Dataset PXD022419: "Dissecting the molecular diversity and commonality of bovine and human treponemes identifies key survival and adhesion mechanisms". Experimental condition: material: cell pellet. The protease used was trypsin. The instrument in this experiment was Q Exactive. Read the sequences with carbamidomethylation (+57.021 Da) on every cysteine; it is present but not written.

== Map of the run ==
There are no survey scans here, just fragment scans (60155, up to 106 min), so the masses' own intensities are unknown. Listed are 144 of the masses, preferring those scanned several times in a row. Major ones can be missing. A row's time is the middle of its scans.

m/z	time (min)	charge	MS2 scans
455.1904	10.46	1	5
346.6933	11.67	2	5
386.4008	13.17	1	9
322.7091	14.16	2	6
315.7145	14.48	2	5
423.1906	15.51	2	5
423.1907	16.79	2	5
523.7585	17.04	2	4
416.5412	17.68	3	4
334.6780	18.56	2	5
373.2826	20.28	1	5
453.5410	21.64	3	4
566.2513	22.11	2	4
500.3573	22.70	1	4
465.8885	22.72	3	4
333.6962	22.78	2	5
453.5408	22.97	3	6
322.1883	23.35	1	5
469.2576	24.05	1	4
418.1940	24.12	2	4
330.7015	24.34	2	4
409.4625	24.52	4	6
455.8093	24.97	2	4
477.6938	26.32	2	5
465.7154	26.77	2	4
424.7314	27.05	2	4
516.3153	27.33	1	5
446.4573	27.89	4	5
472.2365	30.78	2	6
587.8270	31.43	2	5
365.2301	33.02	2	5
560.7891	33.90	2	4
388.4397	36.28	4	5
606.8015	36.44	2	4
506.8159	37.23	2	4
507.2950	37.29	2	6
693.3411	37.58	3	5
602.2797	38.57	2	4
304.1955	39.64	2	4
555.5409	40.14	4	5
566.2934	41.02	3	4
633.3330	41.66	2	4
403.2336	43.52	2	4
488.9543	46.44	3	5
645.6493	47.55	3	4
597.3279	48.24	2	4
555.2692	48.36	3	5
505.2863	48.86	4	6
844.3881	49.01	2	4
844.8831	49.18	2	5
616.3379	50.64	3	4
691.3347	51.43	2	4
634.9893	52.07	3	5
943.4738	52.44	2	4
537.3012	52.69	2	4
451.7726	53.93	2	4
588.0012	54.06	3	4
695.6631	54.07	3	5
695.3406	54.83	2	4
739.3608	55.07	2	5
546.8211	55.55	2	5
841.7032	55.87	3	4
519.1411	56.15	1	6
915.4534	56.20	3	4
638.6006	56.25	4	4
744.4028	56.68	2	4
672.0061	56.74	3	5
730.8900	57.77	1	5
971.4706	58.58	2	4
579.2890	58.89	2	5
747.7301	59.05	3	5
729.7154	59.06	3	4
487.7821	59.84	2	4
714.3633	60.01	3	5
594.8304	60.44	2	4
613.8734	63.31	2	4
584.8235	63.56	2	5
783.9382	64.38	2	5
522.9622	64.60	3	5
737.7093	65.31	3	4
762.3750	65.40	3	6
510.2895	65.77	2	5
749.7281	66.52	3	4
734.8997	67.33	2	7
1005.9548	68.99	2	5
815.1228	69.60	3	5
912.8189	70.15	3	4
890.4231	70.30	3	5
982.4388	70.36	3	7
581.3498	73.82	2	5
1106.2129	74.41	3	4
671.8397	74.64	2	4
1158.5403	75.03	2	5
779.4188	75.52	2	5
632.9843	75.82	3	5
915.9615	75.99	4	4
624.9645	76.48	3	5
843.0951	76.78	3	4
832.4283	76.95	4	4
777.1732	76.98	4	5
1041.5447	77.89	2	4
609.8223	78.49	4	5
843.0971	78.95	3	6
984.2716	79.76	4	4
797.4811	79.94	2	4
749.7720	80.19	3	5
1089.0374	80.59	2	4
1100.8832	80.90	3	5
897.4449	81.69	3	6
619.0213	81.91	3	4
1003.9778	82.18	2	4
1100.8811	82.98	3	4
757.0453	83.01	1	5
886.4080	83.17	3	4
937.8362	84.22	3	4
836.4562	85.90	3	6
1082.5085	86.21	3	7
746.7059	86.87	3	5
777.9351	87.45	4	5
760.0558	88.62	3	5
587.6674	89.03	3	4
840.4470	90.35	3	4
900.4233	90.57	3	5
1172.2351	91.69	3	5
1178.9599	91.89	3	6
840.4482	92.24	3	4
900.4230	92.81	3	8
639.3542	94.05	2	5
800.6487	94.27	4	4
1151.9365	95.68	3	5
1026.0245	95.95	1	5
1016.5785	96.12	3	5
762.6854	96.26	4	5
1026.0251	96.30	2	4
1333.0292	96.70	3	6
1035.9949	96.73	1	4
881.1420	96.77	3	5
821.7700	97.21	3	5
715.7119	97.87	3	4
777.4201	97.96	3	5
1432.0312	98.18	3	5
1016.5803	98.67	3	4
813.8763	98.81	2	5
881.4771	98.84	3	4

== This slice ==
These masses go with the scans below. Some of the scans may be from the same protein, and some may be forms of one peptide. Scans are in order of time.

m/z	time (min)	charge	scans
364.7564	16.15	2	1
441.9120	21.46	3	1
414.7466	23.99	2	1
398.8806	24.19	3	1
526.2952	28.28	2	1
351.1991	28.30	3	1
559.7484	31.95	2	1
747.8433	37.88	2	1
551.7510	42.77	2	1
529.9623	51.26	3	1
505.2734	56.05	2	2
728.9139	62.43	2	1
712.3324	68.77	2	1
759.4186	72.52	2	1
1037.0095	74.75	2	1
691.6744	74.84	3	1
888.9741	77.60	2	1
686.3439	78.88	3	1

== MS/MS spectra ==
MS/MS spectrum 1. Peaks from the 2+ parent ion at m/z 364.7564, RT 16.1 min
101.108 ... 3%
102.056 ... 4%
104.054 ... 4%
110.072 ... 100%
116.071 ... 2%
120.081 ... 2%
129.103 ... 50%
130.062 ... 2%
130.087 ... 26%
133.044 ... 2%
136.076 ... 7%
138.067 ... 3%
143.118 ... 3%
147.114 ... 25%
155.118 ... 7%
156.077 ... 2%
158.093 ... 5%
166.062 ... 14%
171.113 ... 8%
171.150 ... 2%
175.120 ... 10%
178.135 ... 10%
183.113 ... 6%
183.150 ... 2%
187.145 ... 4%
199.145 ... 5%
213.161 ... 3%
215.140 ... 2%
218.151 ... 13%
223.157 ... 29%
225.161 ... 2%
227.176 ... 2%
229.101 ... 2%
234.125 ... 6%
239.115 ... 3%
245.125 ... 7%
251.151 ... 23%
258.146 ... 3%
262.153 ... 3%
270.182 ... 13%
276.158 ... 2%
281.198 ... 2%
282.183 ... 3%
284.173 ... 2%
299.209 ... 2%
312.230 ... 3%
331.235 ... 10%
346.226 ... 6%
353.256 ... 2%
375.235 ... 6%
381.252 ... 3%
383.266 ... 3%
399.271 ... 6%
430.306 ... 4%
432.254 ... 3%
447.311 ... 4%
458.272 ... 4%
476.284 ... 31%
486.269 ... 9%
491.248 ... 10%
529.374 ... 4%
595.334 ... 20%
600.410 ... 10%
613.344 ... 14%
Matches:
* KAVVLAK (99%)
Marked peaks:
- 101.11: a1
- 129.10: y1-H2O
- 130.09: y1-NH3
- 147.11: y1
- 183.11: b2-NH3
- 218.15: y2
- 281.20: b3-H2O
- 282.18: b3-NH3
- 299.21: b3
- 331.24: y3
- 381.25: b4-NH3
- 430.31: y4
- 529.37: y5
- 600.41: y6

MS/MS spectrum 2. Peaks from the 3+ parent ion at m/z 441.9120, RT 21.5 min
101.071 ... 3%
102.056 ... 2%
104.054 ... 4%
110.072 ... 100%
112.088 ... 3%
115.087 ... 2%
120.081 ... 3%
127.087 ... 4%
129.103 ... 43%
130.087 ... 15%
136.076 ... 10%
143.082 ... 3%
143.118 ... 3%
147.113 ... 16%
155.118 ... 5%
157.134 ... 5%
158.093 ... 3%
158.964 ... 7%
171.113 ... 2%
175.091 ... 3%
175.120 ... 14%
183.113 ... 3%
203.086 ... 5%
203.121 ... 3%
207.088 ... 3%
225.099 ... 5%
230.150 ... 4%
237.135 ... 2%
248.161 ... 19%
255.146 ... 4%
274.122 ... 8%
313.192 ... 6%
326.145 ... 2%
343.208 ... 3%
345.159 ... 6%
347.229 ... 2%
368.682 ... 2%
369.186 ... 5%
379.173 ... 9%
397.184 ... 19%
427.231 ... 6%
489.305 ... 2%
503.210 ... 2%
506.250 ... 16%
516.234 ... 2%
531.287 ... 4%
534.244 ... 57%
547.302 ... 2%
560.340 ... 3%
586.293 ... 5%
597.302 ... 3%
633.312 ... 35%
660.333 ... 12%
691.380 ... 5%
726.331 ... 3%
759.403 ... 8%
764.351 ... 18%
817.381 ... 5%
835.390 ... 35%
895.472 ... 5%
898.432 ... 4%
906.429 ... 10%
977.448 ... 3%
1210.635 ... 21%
Matches:
* KALNHVEQIDR at M+1 (70%)
Marked peaks:
- 101.07: imm. Q
- 102.06: imm. E
- 110.07: imm. H
- 112.09: imm. R-NH3
- 158.09: y1-NH3
- 175.12: y1
- 183.11: b2-NH3
- 531.29: y4
- 547.30: b5-NH3
- 660.33: y5
- 759.40: y6

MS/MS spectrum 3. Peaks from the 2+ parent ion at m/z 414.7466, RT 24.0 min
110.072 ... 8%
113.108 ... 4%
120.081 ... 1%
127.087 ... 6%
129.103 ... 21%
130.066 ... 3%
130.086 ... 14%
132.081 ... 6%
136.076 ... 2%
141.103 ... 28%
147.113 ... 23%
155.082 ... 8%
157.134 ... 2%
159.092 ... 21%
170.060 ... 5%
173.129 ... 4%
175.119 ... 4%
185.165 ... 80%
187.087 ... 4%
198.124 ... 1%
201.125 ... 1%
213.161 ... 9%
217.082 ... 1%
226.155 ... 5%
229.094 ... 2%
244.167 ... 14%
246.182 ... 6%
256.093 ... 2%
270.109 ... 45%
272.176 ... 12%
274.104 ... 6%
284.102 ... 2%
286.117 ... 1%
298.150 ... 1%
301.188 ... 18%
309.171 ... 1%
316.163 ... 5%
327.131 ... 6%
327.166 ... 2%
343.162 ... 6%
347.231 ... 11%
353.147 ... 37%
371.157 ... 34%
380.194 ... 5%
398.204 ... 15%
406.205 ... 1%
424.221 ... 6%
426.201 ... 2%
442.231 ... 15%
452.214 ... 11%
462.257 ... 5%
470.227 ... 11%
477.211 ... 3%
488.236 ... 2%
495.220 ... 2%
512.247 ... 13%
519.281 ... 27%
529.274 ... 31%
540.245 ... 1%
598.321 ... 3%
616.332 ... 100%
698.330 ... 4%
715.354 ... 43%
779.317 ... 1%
Matches:
* IVPGDTVK (99%)
Marked peaks:
- 129.10: y1-H2O
- 130.09: y1-NH3
- 147.11: y1
- 185.17: a2
- 213.16: b2
- 246.18: y2
- 256.09: int(GDT-H2O)
- 270.11: int(PGD)
- 274.10: int(GDT)
- 347.23: y3
- 371.16: int(PGDT)
- 462.26: y4
- 470.23: int(PGDTV)
- 519.28: y5
- 598.32: y6-H2O
- 616.33: y6

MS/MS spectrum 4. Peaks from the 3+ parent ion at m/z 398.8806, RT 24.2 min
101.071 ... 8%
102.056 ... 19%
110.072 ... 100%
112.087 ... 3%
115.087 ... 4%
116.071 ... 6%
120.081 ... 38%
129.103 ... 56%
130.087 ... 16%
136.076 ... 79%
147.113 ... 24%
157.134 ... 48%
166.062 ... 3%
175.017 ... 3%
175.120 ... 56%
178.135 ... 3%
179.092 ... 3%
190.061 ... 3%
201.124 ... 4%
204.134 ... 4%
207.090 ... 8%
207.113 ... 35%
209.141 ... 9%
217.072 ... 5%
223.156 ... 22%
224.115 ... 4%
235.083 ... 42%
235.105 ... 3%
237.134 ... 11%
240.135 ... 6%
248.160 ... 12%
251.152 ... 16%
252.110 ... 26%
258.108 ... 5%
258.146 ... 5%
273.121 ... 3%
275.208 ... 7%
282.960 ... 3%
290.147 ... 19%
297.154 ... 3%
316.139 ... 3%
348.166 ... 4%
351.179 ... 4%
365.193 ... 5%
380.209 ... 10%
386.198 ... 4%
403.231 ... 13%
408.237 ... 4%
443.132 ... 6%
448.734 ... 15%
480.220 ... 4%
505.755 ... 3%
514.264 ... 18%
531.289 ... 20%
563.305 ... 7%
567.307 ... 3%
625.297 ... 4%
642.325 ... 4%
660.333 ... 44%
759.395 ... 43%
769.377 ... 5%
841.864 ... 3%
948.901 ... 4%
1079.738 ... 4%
Matches:
* ALNHVEQIDR (99%)
Marked peaks:
- 101.07: imm. Q
- 102.06: imm. E
- 110.07: imm. H
- 112.09: imm. R-NH3
- 157.13: a2
- 175.12: y1
- 209.14: int(HV-CO)
- 224.12: int(NH-CO)
- 237.13: int(HV)
- 252.11: int(NH)
- 258.11: int(EQ)
- 273.12: y2-NH3
- 290.15: y2
- 351.18: int(NHV)
- 365.19: int(LNH)
- 403.23: y3
- 448.73: y7²⁺
- 480.22: int(NHVE)
- 505.76: y8²⁺
- 514.26: y4-NH3
- 531.29: y4
- 642.33: y5-H2O
- 660.33: y5
- 759.40: y6

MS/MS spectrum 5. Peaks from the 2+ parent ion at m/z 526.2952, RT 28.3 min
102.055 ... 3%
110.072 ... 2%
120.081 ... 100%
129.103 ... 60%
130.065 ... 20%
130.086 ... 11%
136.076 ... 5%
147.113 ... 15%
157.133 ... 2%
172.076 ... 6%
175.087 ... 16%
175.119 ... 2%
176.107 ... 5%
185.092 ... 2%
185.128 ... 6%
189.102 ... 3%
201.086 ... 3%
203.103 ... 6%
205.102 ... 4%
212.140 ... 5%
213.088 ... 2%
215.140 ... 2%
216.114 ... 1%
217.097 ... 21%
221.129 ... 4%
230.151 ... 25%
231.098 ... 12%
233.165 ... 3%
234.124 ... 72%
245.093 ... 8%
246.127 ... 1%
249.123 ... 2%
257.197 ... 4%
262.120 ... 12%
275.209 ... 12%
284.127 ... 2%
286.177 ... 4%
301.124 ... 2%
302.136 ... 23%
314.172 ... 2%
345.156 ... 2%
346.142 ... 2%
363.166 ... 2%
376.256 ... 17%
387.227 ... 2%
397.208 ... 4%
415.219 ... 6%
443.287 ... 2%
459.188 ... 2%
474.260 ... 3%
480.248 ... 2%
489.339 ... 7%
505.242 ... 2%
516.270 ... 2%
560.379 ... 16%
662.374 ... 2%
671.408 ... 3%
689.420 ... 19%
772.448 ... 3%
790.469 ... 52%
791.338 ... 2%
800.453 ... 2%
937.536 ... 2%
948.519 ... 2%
Matches:
* NFTEALTKK (99%)
Marked peaks:
- 102.06: imm. E
- 120.08: imm. F
- 129.10: y1-H2O
- 130.09: y1-NH3
- 147.11: y1
- 157.13: int(AL-CO)
- 185.13: int(AL)
- 201.09: int(EA)
- 203.10: int(TE-CO)
- 212.14: int(TK-H2O)
- 213.09: int(TE-H2O)
- 215.14: int(LT)
- 221.13: int(FT-CO)
- 230.15: int(TK)
- 231.10: int(TE)
- 234.12: a2
- 245.09: b2-NH3
- 249.12: int(FT)
- 257.20: y2-H2O
- 262.12: b2
- 275.21: y2
- 284.13: int(TEA-H2O)
- 286.18: int(ALT)
- 302.14: int(TEA)
- 314.17: int(EAL)
- 345.16: b3-H2O
- 346.14: b3-NH3
- 363.17: b3
- 376.26: y3
- 387.23: y7-NH3²⁺
- 415.22: int(TEAL)
- 489.34: y4
- 560.38: y5
- 671.41: y6-H2O
- 689.42: y6
- 790.47: y7
- 937.54: y8

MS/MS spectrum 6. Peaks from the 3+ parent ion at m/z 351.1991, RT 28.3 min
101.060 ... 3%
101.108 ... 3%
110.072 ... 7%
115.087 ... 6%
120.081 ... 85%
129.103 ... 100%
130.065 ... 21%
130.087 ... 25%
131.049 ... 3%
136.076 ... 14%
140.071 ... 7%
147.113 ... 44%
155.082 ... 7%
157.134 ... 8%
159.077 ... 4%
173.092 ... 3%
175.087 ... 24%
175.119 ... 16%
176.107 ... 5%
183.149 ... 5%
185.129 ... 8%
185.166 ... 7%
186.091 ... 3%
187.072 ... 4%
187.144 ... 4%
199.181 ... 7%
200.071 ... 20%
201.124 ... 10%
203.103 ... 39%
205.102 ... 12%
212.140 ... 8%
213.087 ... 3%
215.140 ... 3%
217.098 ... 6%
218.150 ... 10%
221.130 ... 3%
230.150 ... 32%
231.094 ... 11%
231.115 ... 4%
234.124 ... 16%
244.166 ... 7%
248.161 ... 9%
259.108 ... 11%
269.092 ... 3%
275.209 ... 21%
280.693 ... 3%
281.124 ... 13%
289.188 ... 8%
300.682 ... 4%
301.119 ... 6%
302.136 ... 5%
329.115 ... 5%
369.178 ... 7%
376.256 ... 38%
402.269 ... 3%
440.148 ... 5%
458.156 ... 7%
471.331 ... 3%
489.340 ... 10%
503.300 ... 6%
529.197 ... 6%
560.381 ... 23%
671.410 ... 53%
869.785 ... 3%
Same neutral mass as scan 5, at another charge and at about the same time. The peaks in common include scan 5's y1, y2, y3, y4 and y5.
Matches:
* NFTEALTKK (99%)
Marked peaks:
- 101.11: imm. K
- 120.08: imm. F
- 129.10: y1-H2O
- 130.09: y1-NH3
- 147.11: y1
- 234.12: a2
- 275.21: y2
- 280.69: y5²⁺
- 302.14: int(TEA)
- 376.26: y3
- 471.33: y4-H2O
- 489.34: y4
- 560.38: y5
- 671.41: y6-H2O

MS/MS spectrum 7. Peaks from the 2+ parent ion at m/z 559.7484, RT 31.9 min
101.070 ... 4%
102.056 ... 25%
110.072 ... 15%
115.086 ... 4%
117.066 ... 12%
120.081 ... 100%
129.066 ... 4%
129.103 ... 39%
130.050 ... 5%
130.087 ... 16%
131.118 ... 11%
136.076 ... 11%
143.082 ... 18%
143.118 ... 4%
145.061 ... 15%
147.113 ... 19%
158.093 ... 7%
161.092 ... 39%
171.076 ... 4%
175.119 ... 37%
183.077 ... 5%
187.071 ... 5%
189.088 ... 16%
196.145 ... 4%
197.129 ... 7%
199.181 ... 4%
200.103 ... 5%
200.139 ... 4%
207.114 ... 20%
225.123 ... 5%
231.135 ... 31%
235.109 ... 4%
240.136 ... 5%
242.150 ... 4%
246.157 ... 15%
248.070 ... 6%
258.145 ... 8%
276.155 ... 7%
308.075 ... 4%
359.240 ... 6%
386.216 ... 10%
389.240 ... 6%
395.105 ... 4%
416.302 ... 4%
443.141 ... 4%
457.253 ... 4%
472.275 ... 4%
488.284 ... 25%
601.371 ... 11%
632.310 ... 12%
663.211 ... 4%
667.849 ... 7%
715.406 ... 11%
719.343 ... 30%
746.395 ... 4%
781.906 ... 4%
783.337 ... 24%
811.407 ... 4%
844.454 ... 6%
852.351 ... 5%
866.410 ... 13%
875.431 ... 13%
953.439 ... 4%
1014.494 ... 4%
Matches:
* TSFSCM(+15.99)LEK (99%)
Marked peaks:
- 102.06: imm. E
- 120.08: imm. F
- 129.10: y1-H2O
- 130.09: y1-NH3
- 147.11: y1
- 161.09: a2
- 171.08: b2-H2O
- 189.09: b2
- 258.15: y2-H2O
- 276.16: y2
- 389.24: y3
- 395.11: int(SCM(+15.99))
- 472.28: y4-CH4SO
- 632.31: y5-CH4SO
- 719.34: y6-CH4SO
- 783.34: y6
- 866.41: y7-CH4SO
- 953.44: y8-CH4SO
Probably mixed in: SGEENIELAR [z=2] - b2 145.06, y1 175.12, y2 246.16, y3 359.24, y4 488.28, y5 601.37, y6 715.41, y7 844.45

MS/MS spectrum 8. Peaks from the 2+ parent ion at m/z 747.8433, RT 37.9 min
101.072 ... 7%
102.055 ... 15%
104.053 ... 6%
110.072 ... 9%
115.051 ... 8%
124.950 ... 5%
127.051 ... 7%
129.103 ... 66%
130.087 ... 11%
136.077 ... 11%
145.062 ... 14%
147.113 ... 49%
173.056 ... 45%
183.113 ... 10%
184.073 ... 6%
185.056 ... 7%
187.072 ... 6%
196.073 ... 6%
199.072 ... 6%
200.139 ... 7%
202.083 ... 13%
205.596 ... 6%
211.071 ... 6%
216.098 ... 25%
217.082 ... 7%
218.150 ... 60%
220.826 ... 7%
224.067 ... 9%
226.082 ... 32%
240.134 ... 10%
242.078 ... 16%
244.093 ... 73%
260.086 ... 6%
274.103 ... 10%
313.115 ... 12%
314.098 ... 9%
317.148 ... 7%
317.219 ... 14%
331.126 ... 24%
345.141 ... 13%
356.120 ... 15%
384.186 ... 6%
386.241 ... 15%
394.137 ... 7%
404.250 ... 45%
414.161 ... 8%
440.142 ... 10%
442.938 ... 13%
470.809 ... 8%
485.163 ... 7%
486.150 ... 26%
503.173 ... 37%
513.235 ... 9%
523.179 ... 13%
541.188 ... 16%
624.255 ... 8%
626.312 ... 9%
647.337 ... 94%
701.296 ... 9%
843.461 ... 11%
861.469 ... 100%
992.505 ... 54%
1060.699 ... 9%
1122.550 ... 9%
Matches:
* DGSNEMLTGGESVAK (99%)
Marked peaks:
- 102.06: imm. E
- 104.05: imm. M
- 115.05: int(GG)
- 129.10: y1-H2O
- 130.09: y1-NH3
- 145.06: a2
- 147.11: y1
- 173.06: b2
- 184.07: int(SN-H2O)
- 187.07: int(GE)
- 199.07: int(ES-H2O)
- 200.14: y2-H2O
- 202.08: int(SN)
- 216.10: int(TGG)
- 217.08: int(ES)
- 218.15: y2
- 226.08: int(NE-H2O)
- 242.08: b3-H2O
- 244.09: int(NE)
- 260.09: b3
- 274.10: int(GES)
- 313.12: int(SNE-H2O)
- 317.22: y3
- 331.13: int(SNE)
- 345.14: int(TGGE)
- 356.12: b4-H2O
- 386.24: y4-H2O
- 404.25: y4
- 485.16: b5-H2O
- 486.15: b5-NH3
- 503.17: b5
- 647.34: y7
- 843.46: y9-H2O
- 861.47: y9
- 992.51: y10

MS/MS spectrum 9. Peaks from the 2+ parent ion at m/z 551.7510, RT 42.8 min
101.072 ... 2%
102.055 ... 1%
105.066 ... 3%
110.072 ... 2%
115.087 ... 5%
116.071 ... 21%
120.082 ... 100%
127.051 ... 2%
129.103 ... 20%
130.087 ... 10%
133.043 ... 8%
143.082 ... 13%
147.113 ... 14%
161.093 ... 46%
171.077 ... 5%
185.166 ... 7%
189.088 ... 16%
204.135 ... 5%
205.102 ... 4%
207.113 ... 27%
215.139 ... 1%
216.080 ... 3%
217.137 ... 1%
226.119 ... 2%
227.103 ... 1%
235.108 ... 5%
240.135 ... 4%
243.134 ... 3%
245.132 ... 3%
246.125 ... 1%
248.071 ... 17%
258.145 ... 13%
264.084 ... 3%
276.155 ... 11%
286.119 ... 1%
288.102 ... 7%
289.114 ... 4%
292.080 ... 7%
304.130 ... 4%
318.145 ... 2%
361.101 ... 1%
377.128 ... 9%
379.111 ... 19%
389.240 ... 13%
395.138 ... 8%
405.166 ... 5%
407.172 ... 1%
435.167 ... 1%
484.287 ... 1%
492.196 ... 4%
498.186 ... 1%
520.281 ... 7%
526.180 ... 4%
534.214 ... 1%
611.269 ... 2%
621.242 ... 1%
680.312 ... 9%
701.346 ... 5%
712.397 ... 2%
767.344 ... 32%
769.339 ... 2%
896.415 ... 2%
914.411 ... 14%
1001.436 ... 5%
Compared with scan 7, this peptide measures about 15.99 Da lighter. Recurring here: that scan's b2, y1, y2 and y3. Shifted by that mass: scan 7's y6 to 767.34.
Matches:
* TSFSCMLEK (99%)
Marked peaks:
- 102.06: imm. E
- 120.08: imm. F
- 129.10: y1-H2O
- 130.09: y1-NH3
- 133.04: imm. C(cam)
- 147.11: y1
- 161.09: a2
- 171.08: b2-H2O
- 189.09: b2
- 207.11: int(SF-CO)
- 215.14: int(LE-CO)
- 217.14: int(ML-CO)
- 235.11: int(SF)
- 243.13: int(LE)
- 245.13: int(ML)
- 248.07: int(SC)
- 258.15: y2-H2O
- 264.08: int(CM-CO)
- 276.16: y2
- 292.08: int(CM)
- 318.15: b3-H2O
- 361.10: int(SCM-H2O)
- 377.13: int(FSC-H2O)
- 379.11: int(SCM)
- 389.24: y3
- 395.14: int(FSC)
- 405.17: int(CML)
- 492.20: int(SCML)
- 520.28: y4
- 526.18: int(FSCM)
- 680.31: y5
- 767.34: y6
- 914.41: y7
- 1001.44: y8

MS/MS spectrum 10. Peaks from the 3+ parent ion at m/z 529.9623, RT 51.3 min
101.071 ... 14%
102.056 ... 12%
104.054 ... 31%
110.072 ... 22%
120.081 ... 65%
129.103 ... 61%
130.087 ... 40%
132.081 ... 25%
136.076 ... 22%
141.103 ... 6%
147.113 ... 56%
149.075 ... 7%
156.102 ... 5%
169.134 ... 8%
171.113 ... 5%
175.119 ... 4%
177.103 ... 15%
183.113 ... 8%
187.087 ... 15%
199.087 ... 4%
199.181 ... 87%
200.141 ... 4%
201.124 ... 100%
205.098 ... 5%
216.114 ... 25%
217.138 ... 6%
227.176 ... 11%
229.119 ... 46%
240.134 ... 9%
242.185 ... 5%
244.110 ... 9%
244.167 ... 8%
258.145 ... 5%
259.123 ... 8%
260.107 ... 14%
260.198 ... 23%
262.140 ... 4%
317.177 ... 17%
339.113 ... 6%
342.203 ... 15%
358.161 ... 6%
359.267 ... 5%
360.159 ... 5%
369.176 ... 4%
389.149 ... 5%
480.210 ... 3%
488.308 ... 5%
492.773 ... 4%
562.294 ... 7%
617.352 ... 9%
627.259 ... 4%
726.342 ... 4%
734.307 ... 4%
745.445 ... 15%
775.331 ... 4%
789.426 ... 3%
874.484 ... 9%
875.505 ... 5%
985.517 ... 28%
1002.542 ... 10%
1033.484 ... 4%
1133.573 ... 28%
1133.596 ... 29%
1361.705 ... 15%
Matches:
* LLDIMQEKEEVLK (99%)
Marked peaks:
- 101.07: imm. Q
- 102.06: imm. E
- 104.05: imm. M
- 129.10: y1-H2O
- 130.09: y1-NH3
- 147.11: y1
- 199.18: a2
- 227.18: b2
- 242.19: y2-H2O
- 260.20: y2
- 342.20: b3
- 358.16: int(EEV)
- 359.27: y3
- 360.16: int(DIM)
- 389.15: int(MQE)
- 488.31: y4
- 492.77: y8-H2O²⁺
- 617.35: y5
- 745.45: y6
- 874.48: y7
- 985.52: y8-NH3
- 1002.54: y8
- 1133.60: y9
- 1361.71: y11

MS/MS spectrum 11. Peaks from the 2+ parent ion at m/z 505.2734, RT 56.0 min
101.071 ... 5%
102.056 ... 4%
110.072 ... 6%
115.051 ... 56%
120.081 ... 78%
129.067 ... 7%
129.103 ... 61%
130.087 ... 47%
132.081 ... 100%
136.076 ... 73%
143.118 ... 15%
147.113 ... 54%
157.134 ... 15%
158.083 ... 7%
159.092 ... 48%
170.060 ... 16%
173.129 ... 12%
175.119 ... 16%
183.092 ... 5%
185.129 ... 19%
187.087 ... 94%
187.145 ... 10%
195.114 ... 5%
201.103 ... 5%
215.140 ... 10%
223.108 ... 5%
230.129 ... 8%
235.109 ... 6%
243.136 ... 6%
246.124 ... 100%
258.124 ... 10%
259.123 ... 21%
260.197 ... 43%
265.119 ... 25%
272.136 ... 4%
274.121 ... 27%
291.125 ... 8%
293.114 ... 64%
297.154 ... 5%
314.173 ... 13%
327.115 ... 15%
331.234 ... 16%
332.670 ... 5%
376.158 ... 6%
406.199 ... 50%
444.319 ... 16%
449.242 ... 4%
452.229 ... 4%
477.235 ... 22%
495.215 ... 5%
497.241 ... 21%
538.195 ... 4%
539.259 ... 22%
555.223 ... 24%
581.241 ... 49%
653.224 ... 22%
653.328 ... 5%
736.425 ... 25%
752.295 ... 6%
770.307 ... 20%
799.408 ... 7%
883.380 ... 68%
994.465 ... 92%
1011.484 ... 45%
Matches:
* SWYELAIK (98%)
Marked peaks:
- 102.06: imm. E
- 129.10: y1-H2O
- 130.09: y1-NH3
- 136.08: imm. Y
- 147.11: y1
- 159.09: imm. W
- 246.12: a2
- 260.20: y2
- 274.12: b2
- 314.17: int(ELA)
- 331.23: y3
- 406.20: int(YEL)
- 444.32: y4
- 477.24: int(YELA)
- 736.43: y6

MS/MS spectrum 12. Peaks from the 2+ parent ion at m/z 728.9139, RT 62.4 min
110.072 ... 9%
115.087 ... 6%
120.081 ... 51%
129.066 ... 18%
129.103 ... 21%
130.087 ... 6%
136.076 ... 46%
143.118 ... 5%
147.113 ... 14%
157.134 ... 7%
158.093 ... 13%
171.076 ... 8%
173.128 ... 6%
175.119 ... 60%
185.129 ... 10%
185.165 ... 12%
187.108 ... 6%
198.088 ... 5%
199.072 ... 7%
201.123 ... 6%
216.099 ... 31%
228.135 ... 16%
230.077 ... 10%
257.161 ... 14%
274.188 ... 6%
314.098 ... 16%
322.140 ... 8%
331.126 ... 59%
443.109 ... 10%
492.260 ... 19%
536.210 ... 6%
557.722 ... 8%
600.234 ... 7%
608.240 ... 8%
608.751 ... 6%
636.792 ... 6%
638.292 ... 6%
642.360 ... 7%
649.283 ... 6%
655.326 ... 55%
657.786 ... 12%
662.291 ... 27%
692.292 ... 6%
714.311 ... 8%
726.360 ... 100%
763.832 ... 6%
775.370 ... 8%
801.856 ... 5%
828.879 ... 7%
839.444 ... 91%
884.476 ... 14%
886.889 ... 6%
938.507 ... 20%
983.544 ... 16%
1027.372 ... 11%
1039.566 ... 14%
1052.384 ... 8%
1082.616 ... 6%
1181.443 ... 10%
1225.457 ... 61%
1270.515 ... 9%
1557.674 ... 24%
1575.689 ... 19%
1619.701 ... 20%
Matches:
* LNFVVLEPQIER (80%)
Marked peaks:
- 120.08: imm. F
- 158.09: y1-NH3
- 175.12: y1
- 228.14: b2
- 642.36: y5
- 884.48: y7
- 983.54: y8
- 1082.62: y9

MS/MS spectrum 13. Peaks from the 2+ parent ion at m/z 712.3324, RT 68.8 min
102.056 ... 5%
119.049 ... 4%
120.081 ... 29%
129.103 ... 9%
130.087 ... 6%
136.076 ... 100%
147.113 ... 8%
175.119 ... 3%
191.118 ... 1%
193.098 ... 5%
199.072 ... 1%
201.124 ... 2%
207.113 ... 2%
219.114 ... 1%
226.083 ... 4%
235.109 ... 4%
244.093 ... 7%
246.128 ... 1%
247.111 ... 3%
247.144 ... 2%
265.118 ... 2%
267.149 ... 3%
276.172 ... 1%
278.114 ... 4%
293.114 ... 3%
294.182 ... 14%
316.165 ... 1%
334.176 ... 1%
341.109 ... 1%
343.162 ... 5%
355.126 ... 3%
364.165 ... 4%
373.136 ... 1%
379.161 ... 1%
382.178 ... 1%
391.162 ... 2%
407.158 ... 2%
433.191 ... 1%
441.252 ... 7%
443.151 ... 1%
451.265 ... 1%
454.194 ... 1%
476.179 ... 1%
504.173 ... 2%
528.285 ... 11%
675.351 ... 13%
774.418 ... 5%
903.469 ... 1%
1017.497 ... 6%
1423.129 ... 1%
Matches:
* GGYENEVFSFFK (99%)
Marked peaks:
- 102.06: imm. E
- 120.08: imm. F
- 129.10: y1-H2O
- 130.09: y1-NH3
- 136.08: imm. Y
- 147.11: y1
- 207.11: int(FS-CO)
- 226.08: int(EN-H2O)
- 235.11: int(FS)
- 244.09: int(EN)
- 247.14: int(VF)
- 265.12: int(YE-CO)
- 276.17: y2-H2O
- 278.11: b3
- 293.11: int(YE)
- 294.18: y2
- 316.17: int(VFS-H2O)
- 334.18: int(VFS)
- 343.16: int(NEV)
- 355.13: int(ENE-H2O)
- 364.17: int(FSF-H2O)
- 373.14: int(ENE)
- 379.16: a4
- 382.18: int(FSF)
- 407.16: b4
- 441.25: y3
- 504.17: b5-NH3
- 528.29: y4
- 675.35: y5
- 774.42: y6
- 903.47: y7
- 1017.50: y8

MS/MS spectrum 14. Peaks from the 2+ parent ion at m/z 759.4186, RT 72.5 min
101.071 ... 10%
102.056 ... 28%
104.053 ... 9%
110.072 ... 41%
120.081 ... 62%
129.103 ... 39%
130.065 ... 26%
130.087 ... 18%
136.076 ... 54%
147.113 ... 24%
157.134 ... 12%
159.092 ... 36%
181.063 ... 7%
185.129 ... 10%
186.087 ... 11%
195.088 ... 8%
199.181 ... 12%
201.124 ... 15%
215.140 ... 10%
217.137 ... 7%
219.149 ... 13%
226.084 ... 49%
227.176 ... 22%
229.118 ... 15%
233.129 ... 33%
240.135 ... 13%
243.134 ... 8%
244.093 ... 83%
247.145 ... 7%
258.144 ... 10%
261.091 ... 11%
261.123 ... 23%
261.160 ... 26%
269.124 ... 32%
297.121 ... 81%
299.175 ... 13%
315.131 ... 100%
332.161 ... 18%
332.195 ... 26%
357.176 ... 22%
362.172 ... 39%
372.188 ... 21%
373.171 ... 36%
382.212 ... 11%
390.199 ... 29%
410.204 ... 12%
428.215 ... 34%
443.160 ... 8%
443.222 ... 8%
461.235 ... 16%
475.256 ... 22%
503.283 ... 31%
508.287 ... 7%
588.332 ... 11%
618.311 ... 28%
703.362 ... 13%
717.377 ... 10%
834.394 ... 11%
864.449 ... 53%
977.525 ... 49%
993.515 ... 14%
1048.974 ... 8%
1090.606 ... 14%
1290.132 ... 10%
Matches:
* ENALILFVDIQDK (99%)
Marked peaks:
- 101.07: imm. Q
- 102.06: a1
- 120.08: imm. F
- 129.10: y1-H2O
- 130.09: y1-NH3
- 147.11: y1
- 157.13: int(AL-CO)
- 185.13: int(AL)
- 186.09: int(NA)
- 199.18: int(LI-CO)
- 201.12: int(DI-CO)
- 219.15: int(FV-CO)
- 226.08: b2-H2O
- 227.18: int(LI)
- 229.12: int(DI)
- 244.09: b2
- 247.15: int(FV)
- 261.16: int(LF)
- 297.12: b3-H2O
- 315.13: b3
- 357.18: int(DIQ)
- 362.17: int(FVD)
- 372.19: y3-H2O
- 373.17: y3-NH3
- 390.20: y3
- 410.20: b4-H2O
- 428.22: b4
- 475.26: int(LFVD)
- 503.28: y4
- 618.31: y5
- 717.38: y6
- 864.45: y7
- 977.53: y8
- 1090.61: y9

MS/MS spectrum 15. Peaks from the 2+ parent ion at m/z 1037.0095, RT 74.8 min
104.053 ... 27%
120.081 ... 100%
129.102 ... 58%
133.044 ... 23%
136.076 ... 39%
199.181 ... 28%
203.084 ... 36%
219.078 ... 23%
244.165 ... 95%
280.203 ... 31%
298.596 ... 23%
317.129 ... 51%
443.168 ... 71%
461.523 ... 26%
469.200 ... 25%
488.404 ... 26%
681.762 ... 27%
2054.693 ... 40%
Matches:
* MANIM(+15.99)QLETLFTEQYPK (60%)
Marked peaks:
- 104.05: imm. M
- 120.08: imm. F
- 129.10: y1-H2O
- 136.08: imm. Y
- 203.08: b2
- 244.17: y2
- 317.13: b3

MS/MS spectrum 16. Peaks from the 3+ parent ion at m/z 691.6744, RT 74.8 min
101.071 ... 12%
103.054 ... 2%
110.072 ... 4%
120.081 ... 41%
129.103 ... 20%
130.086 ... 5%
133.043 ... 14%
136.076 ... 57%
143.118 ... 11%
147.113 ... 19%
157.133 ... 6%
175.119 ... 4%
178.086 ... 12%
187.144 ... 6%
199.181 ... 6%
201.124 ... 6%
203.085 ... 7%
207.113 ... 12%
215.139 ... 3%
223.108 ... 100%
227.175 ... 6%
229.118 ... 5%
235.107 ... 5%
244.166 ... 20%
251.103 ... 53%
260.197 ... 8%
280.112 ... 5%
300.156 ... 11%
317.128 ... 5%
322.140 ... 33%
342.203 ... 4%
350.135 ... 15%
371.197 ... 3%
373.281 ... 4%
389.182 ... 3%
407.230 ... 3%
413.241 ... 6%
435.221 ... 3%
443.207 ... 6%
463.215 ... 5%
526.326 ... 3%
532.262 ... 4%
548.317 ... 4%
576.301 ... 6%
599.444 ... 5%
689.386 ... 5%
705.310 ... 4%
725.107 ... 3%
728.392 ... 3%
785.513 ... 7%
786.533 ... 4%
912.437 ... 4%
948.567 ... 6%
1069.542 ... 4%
Matches:
* MANIM(+15.99)QLETLFTEQYPK (90%)
Marked peaks:
- 101.07: imm. Q
- 120.08: imm. F
- 129.10: y1-H2O
- 130.09: y1-NH3
- 136.08: imm. Y
- 147.11: y1
- 203.09: b2
- 244.17: y2
- 317.13: b3
- 389.18: int(QYP)
- 407.23: y3
- 705.31: b6

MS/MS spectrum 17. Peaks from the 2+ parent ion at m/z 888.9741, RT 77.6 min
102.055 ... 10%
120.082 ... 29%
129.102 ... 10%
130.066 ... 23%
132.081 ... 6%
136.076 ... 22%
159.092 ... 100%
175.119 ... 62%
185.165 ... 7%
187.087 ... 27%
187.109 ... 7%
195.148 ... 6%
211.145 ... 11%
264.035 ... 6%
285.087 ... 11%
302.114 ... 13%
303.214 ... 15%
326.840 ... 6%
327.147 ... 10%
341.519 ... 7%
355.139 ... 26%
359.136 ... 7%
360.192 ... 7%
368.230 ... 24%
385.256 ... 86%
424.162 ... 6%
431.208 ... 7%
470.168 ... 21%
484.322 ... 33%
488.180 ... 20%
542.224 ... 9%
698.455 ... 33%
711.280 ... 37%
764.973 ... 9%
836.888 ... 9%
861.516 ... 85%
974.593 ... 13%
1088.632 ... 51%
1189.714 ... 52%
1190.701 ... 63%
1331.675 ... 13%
Matches: not identified
Part of the spectrum fits: EGWDVTNLYTIVPLR [z=2] - y1 175.12, y3 385.26, y4 484.32, b4 488.18, y6 698.46, y7 861.52

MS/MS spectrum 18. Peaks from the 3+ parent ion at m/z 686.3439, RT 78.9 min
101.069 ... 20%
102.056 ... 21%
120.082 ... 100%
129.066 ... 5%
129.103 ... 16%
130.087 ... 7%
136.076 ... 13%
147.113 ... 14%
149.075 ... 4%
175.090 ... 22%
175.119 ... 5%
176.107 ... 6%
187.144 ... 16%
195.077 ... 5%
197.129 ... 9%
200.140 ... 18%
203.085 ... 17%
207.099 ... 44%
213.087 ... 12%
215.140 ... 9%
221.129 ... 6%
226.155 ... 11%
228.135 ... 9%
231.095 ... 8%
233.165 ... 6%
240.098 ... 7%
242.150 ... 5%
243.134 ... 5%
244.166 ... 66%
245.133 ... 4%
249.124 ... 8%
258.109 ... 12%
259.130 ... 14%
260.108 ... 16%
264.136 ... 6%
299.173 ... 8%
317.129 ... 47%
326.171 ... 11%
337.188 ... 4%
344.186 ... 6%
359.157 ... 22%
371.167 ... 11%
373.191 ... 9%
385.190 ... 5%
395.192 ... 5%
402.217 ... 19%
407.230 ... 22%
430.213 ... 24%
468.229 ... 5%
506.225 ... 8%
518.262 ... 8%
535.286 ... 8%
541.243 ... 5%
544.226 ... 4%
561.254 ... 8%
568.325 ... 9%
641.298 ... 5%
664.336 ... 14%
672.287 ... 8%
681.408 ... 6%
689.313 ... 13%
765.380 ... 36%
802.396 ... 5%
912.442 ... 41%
Compared with scan 16, this peptide measures about 15.99 Da lighter. The peaks in common include that scan's b2, b3, y1, y2 and y3. Shifted by that mass: scan 16's b6 to 689.31.
Matches:
* MANIMQLETLFTEQYPK (99%)
Marked peaks:
- 102.06: imm. E
- 120.08: imm. F
- 129.10: y1-H2O
- 130.09: y1-NH3
- 136.08: imm. Y
- 147.11: y1
- 175.09: a2
- 187.14: int(TL-CO)
- 197.13: int(TL-H2O)
- 200.14: int(NI-CO)
- 203.09: b2
- 215.14: int(TL)
- 221.13: int(FT-CO)
- 226.16: y2-H2O
- 228.14: int(NI)
- 240.10: int(EQ-H2O)
- 242.15: int(QL)
- 243.13: int(LE)
- 244.17: y2
- 245.13: int(IM)
- 249.12: int(FT)
- 258.11: int(EQ)
- 260.11: int(MQ)
- 299.17: int(ANI)
- 317.13: b3
- 359.16: int(TEQ)
- 373.19: int(IMQ)
- 402.22: a4
- 407.23: y3
- 430.21: b4
- 506.23: int(FTEQ)
- 518.26: y4-NH3
- 535.29: y4
- 544.23: b5-NH3
- 561.25: b5
- 664.34: y5
- 672.29: b6-NH3
- 689.31: b6
- 765.38: y6
- 802.40: b7
- 912.44: y7

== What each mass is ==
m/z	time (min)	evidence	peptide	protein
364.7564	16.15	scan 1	KAVVLAK	Isochorismatase family protein (A0A0B7GSU1)
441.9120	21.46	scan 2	KALNHVEQIDR at M+1 (uncertain)	Methyl-accepting chemotaxis protein (A0A0B7GWQ4), if the peptide is right
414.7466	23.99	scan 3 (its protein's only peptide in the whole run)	IVPGDTVK	infA (rests on one peptide)
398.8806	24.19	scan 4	ALNHVEQIDR	Methyl-accepting chemotaxis protein (A0A0B7GWQ4)
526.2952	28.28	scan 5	NFTEALTKK	Isochorismatase family protein (A0A0B7GSU1)
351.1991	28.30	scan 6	NFTEALTKK	Isochorismatase family protein (A0A0B7GSU1)
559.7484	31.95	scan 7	TSFSCM(+15.99)LEK	Isochorismatase family protein (A0A0B7GSU1)
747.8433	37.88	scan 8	DGSNEMLTGGESVAK	Methyl-accepting chemotaxis protein (A0A0B7GWQ4)
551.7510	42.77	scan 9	TSFSCMLEK	Isochorismatase family protein (A0A0B7GSU1)
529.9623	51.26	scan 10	LLDIMQEKEEVLK	Isochorismatase family protein (A0A0B7GSU1)
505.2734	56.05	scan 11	SWYELAIK	Methyl-accepting chemotaxis protein (A0A0B7GWQ4)
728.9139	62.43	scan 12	LNFVVLEPQIER (uncertain)	Methyl-accepting chemotaxis protein (A0A0B7GWQ4), if the peptide is right
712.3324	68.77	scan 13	GGYENEVFSFFK	Methyl-accepting chemotaxis protein (A0A0B7GWQ4)
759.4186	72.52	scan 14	ENALILFVDIQDK	Isochorismatase family protein (A0A0B7GSU1)
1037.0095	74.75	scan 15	MANIM(+15.99)QLETLFTEQYPK (uncertain)	Isochorismatase family protein (A0A0B7GSU1), if the peptide is right
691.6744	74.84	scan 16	MANIM(+15.99)QLETLFTEQYPK	Isochorismatase family protein (A0A0B7GSU1)
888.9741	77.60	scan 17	unknown	-
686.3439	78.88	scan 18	MANIMQLETLFTEQYPK	Isochorismatase family protein (A0A0B7GSU1)

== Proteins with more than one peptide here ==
- Scans 1, 5, 6, 7, 9, 10, 14, 16 and 18: 6 peptides of Isochorismatase family protein (FUT82_04275, A0A0B7GSU1, Treponema phagedenis). These scans cover residues 9-58 and 79-96 of its 182 residues. Scan 15 may belong here too.
- Scans 4, 8, 11 and 13: 4 peptides of Methyl-accepting chemotaxis protein (TPHV1_140004, A0A0B7GWQ4, Treponema phagedenis). These scans cover residues 137-148, 188-195, 643-652 and 680-694 of its 750 residues. Scans 2 and 12 may belong here too.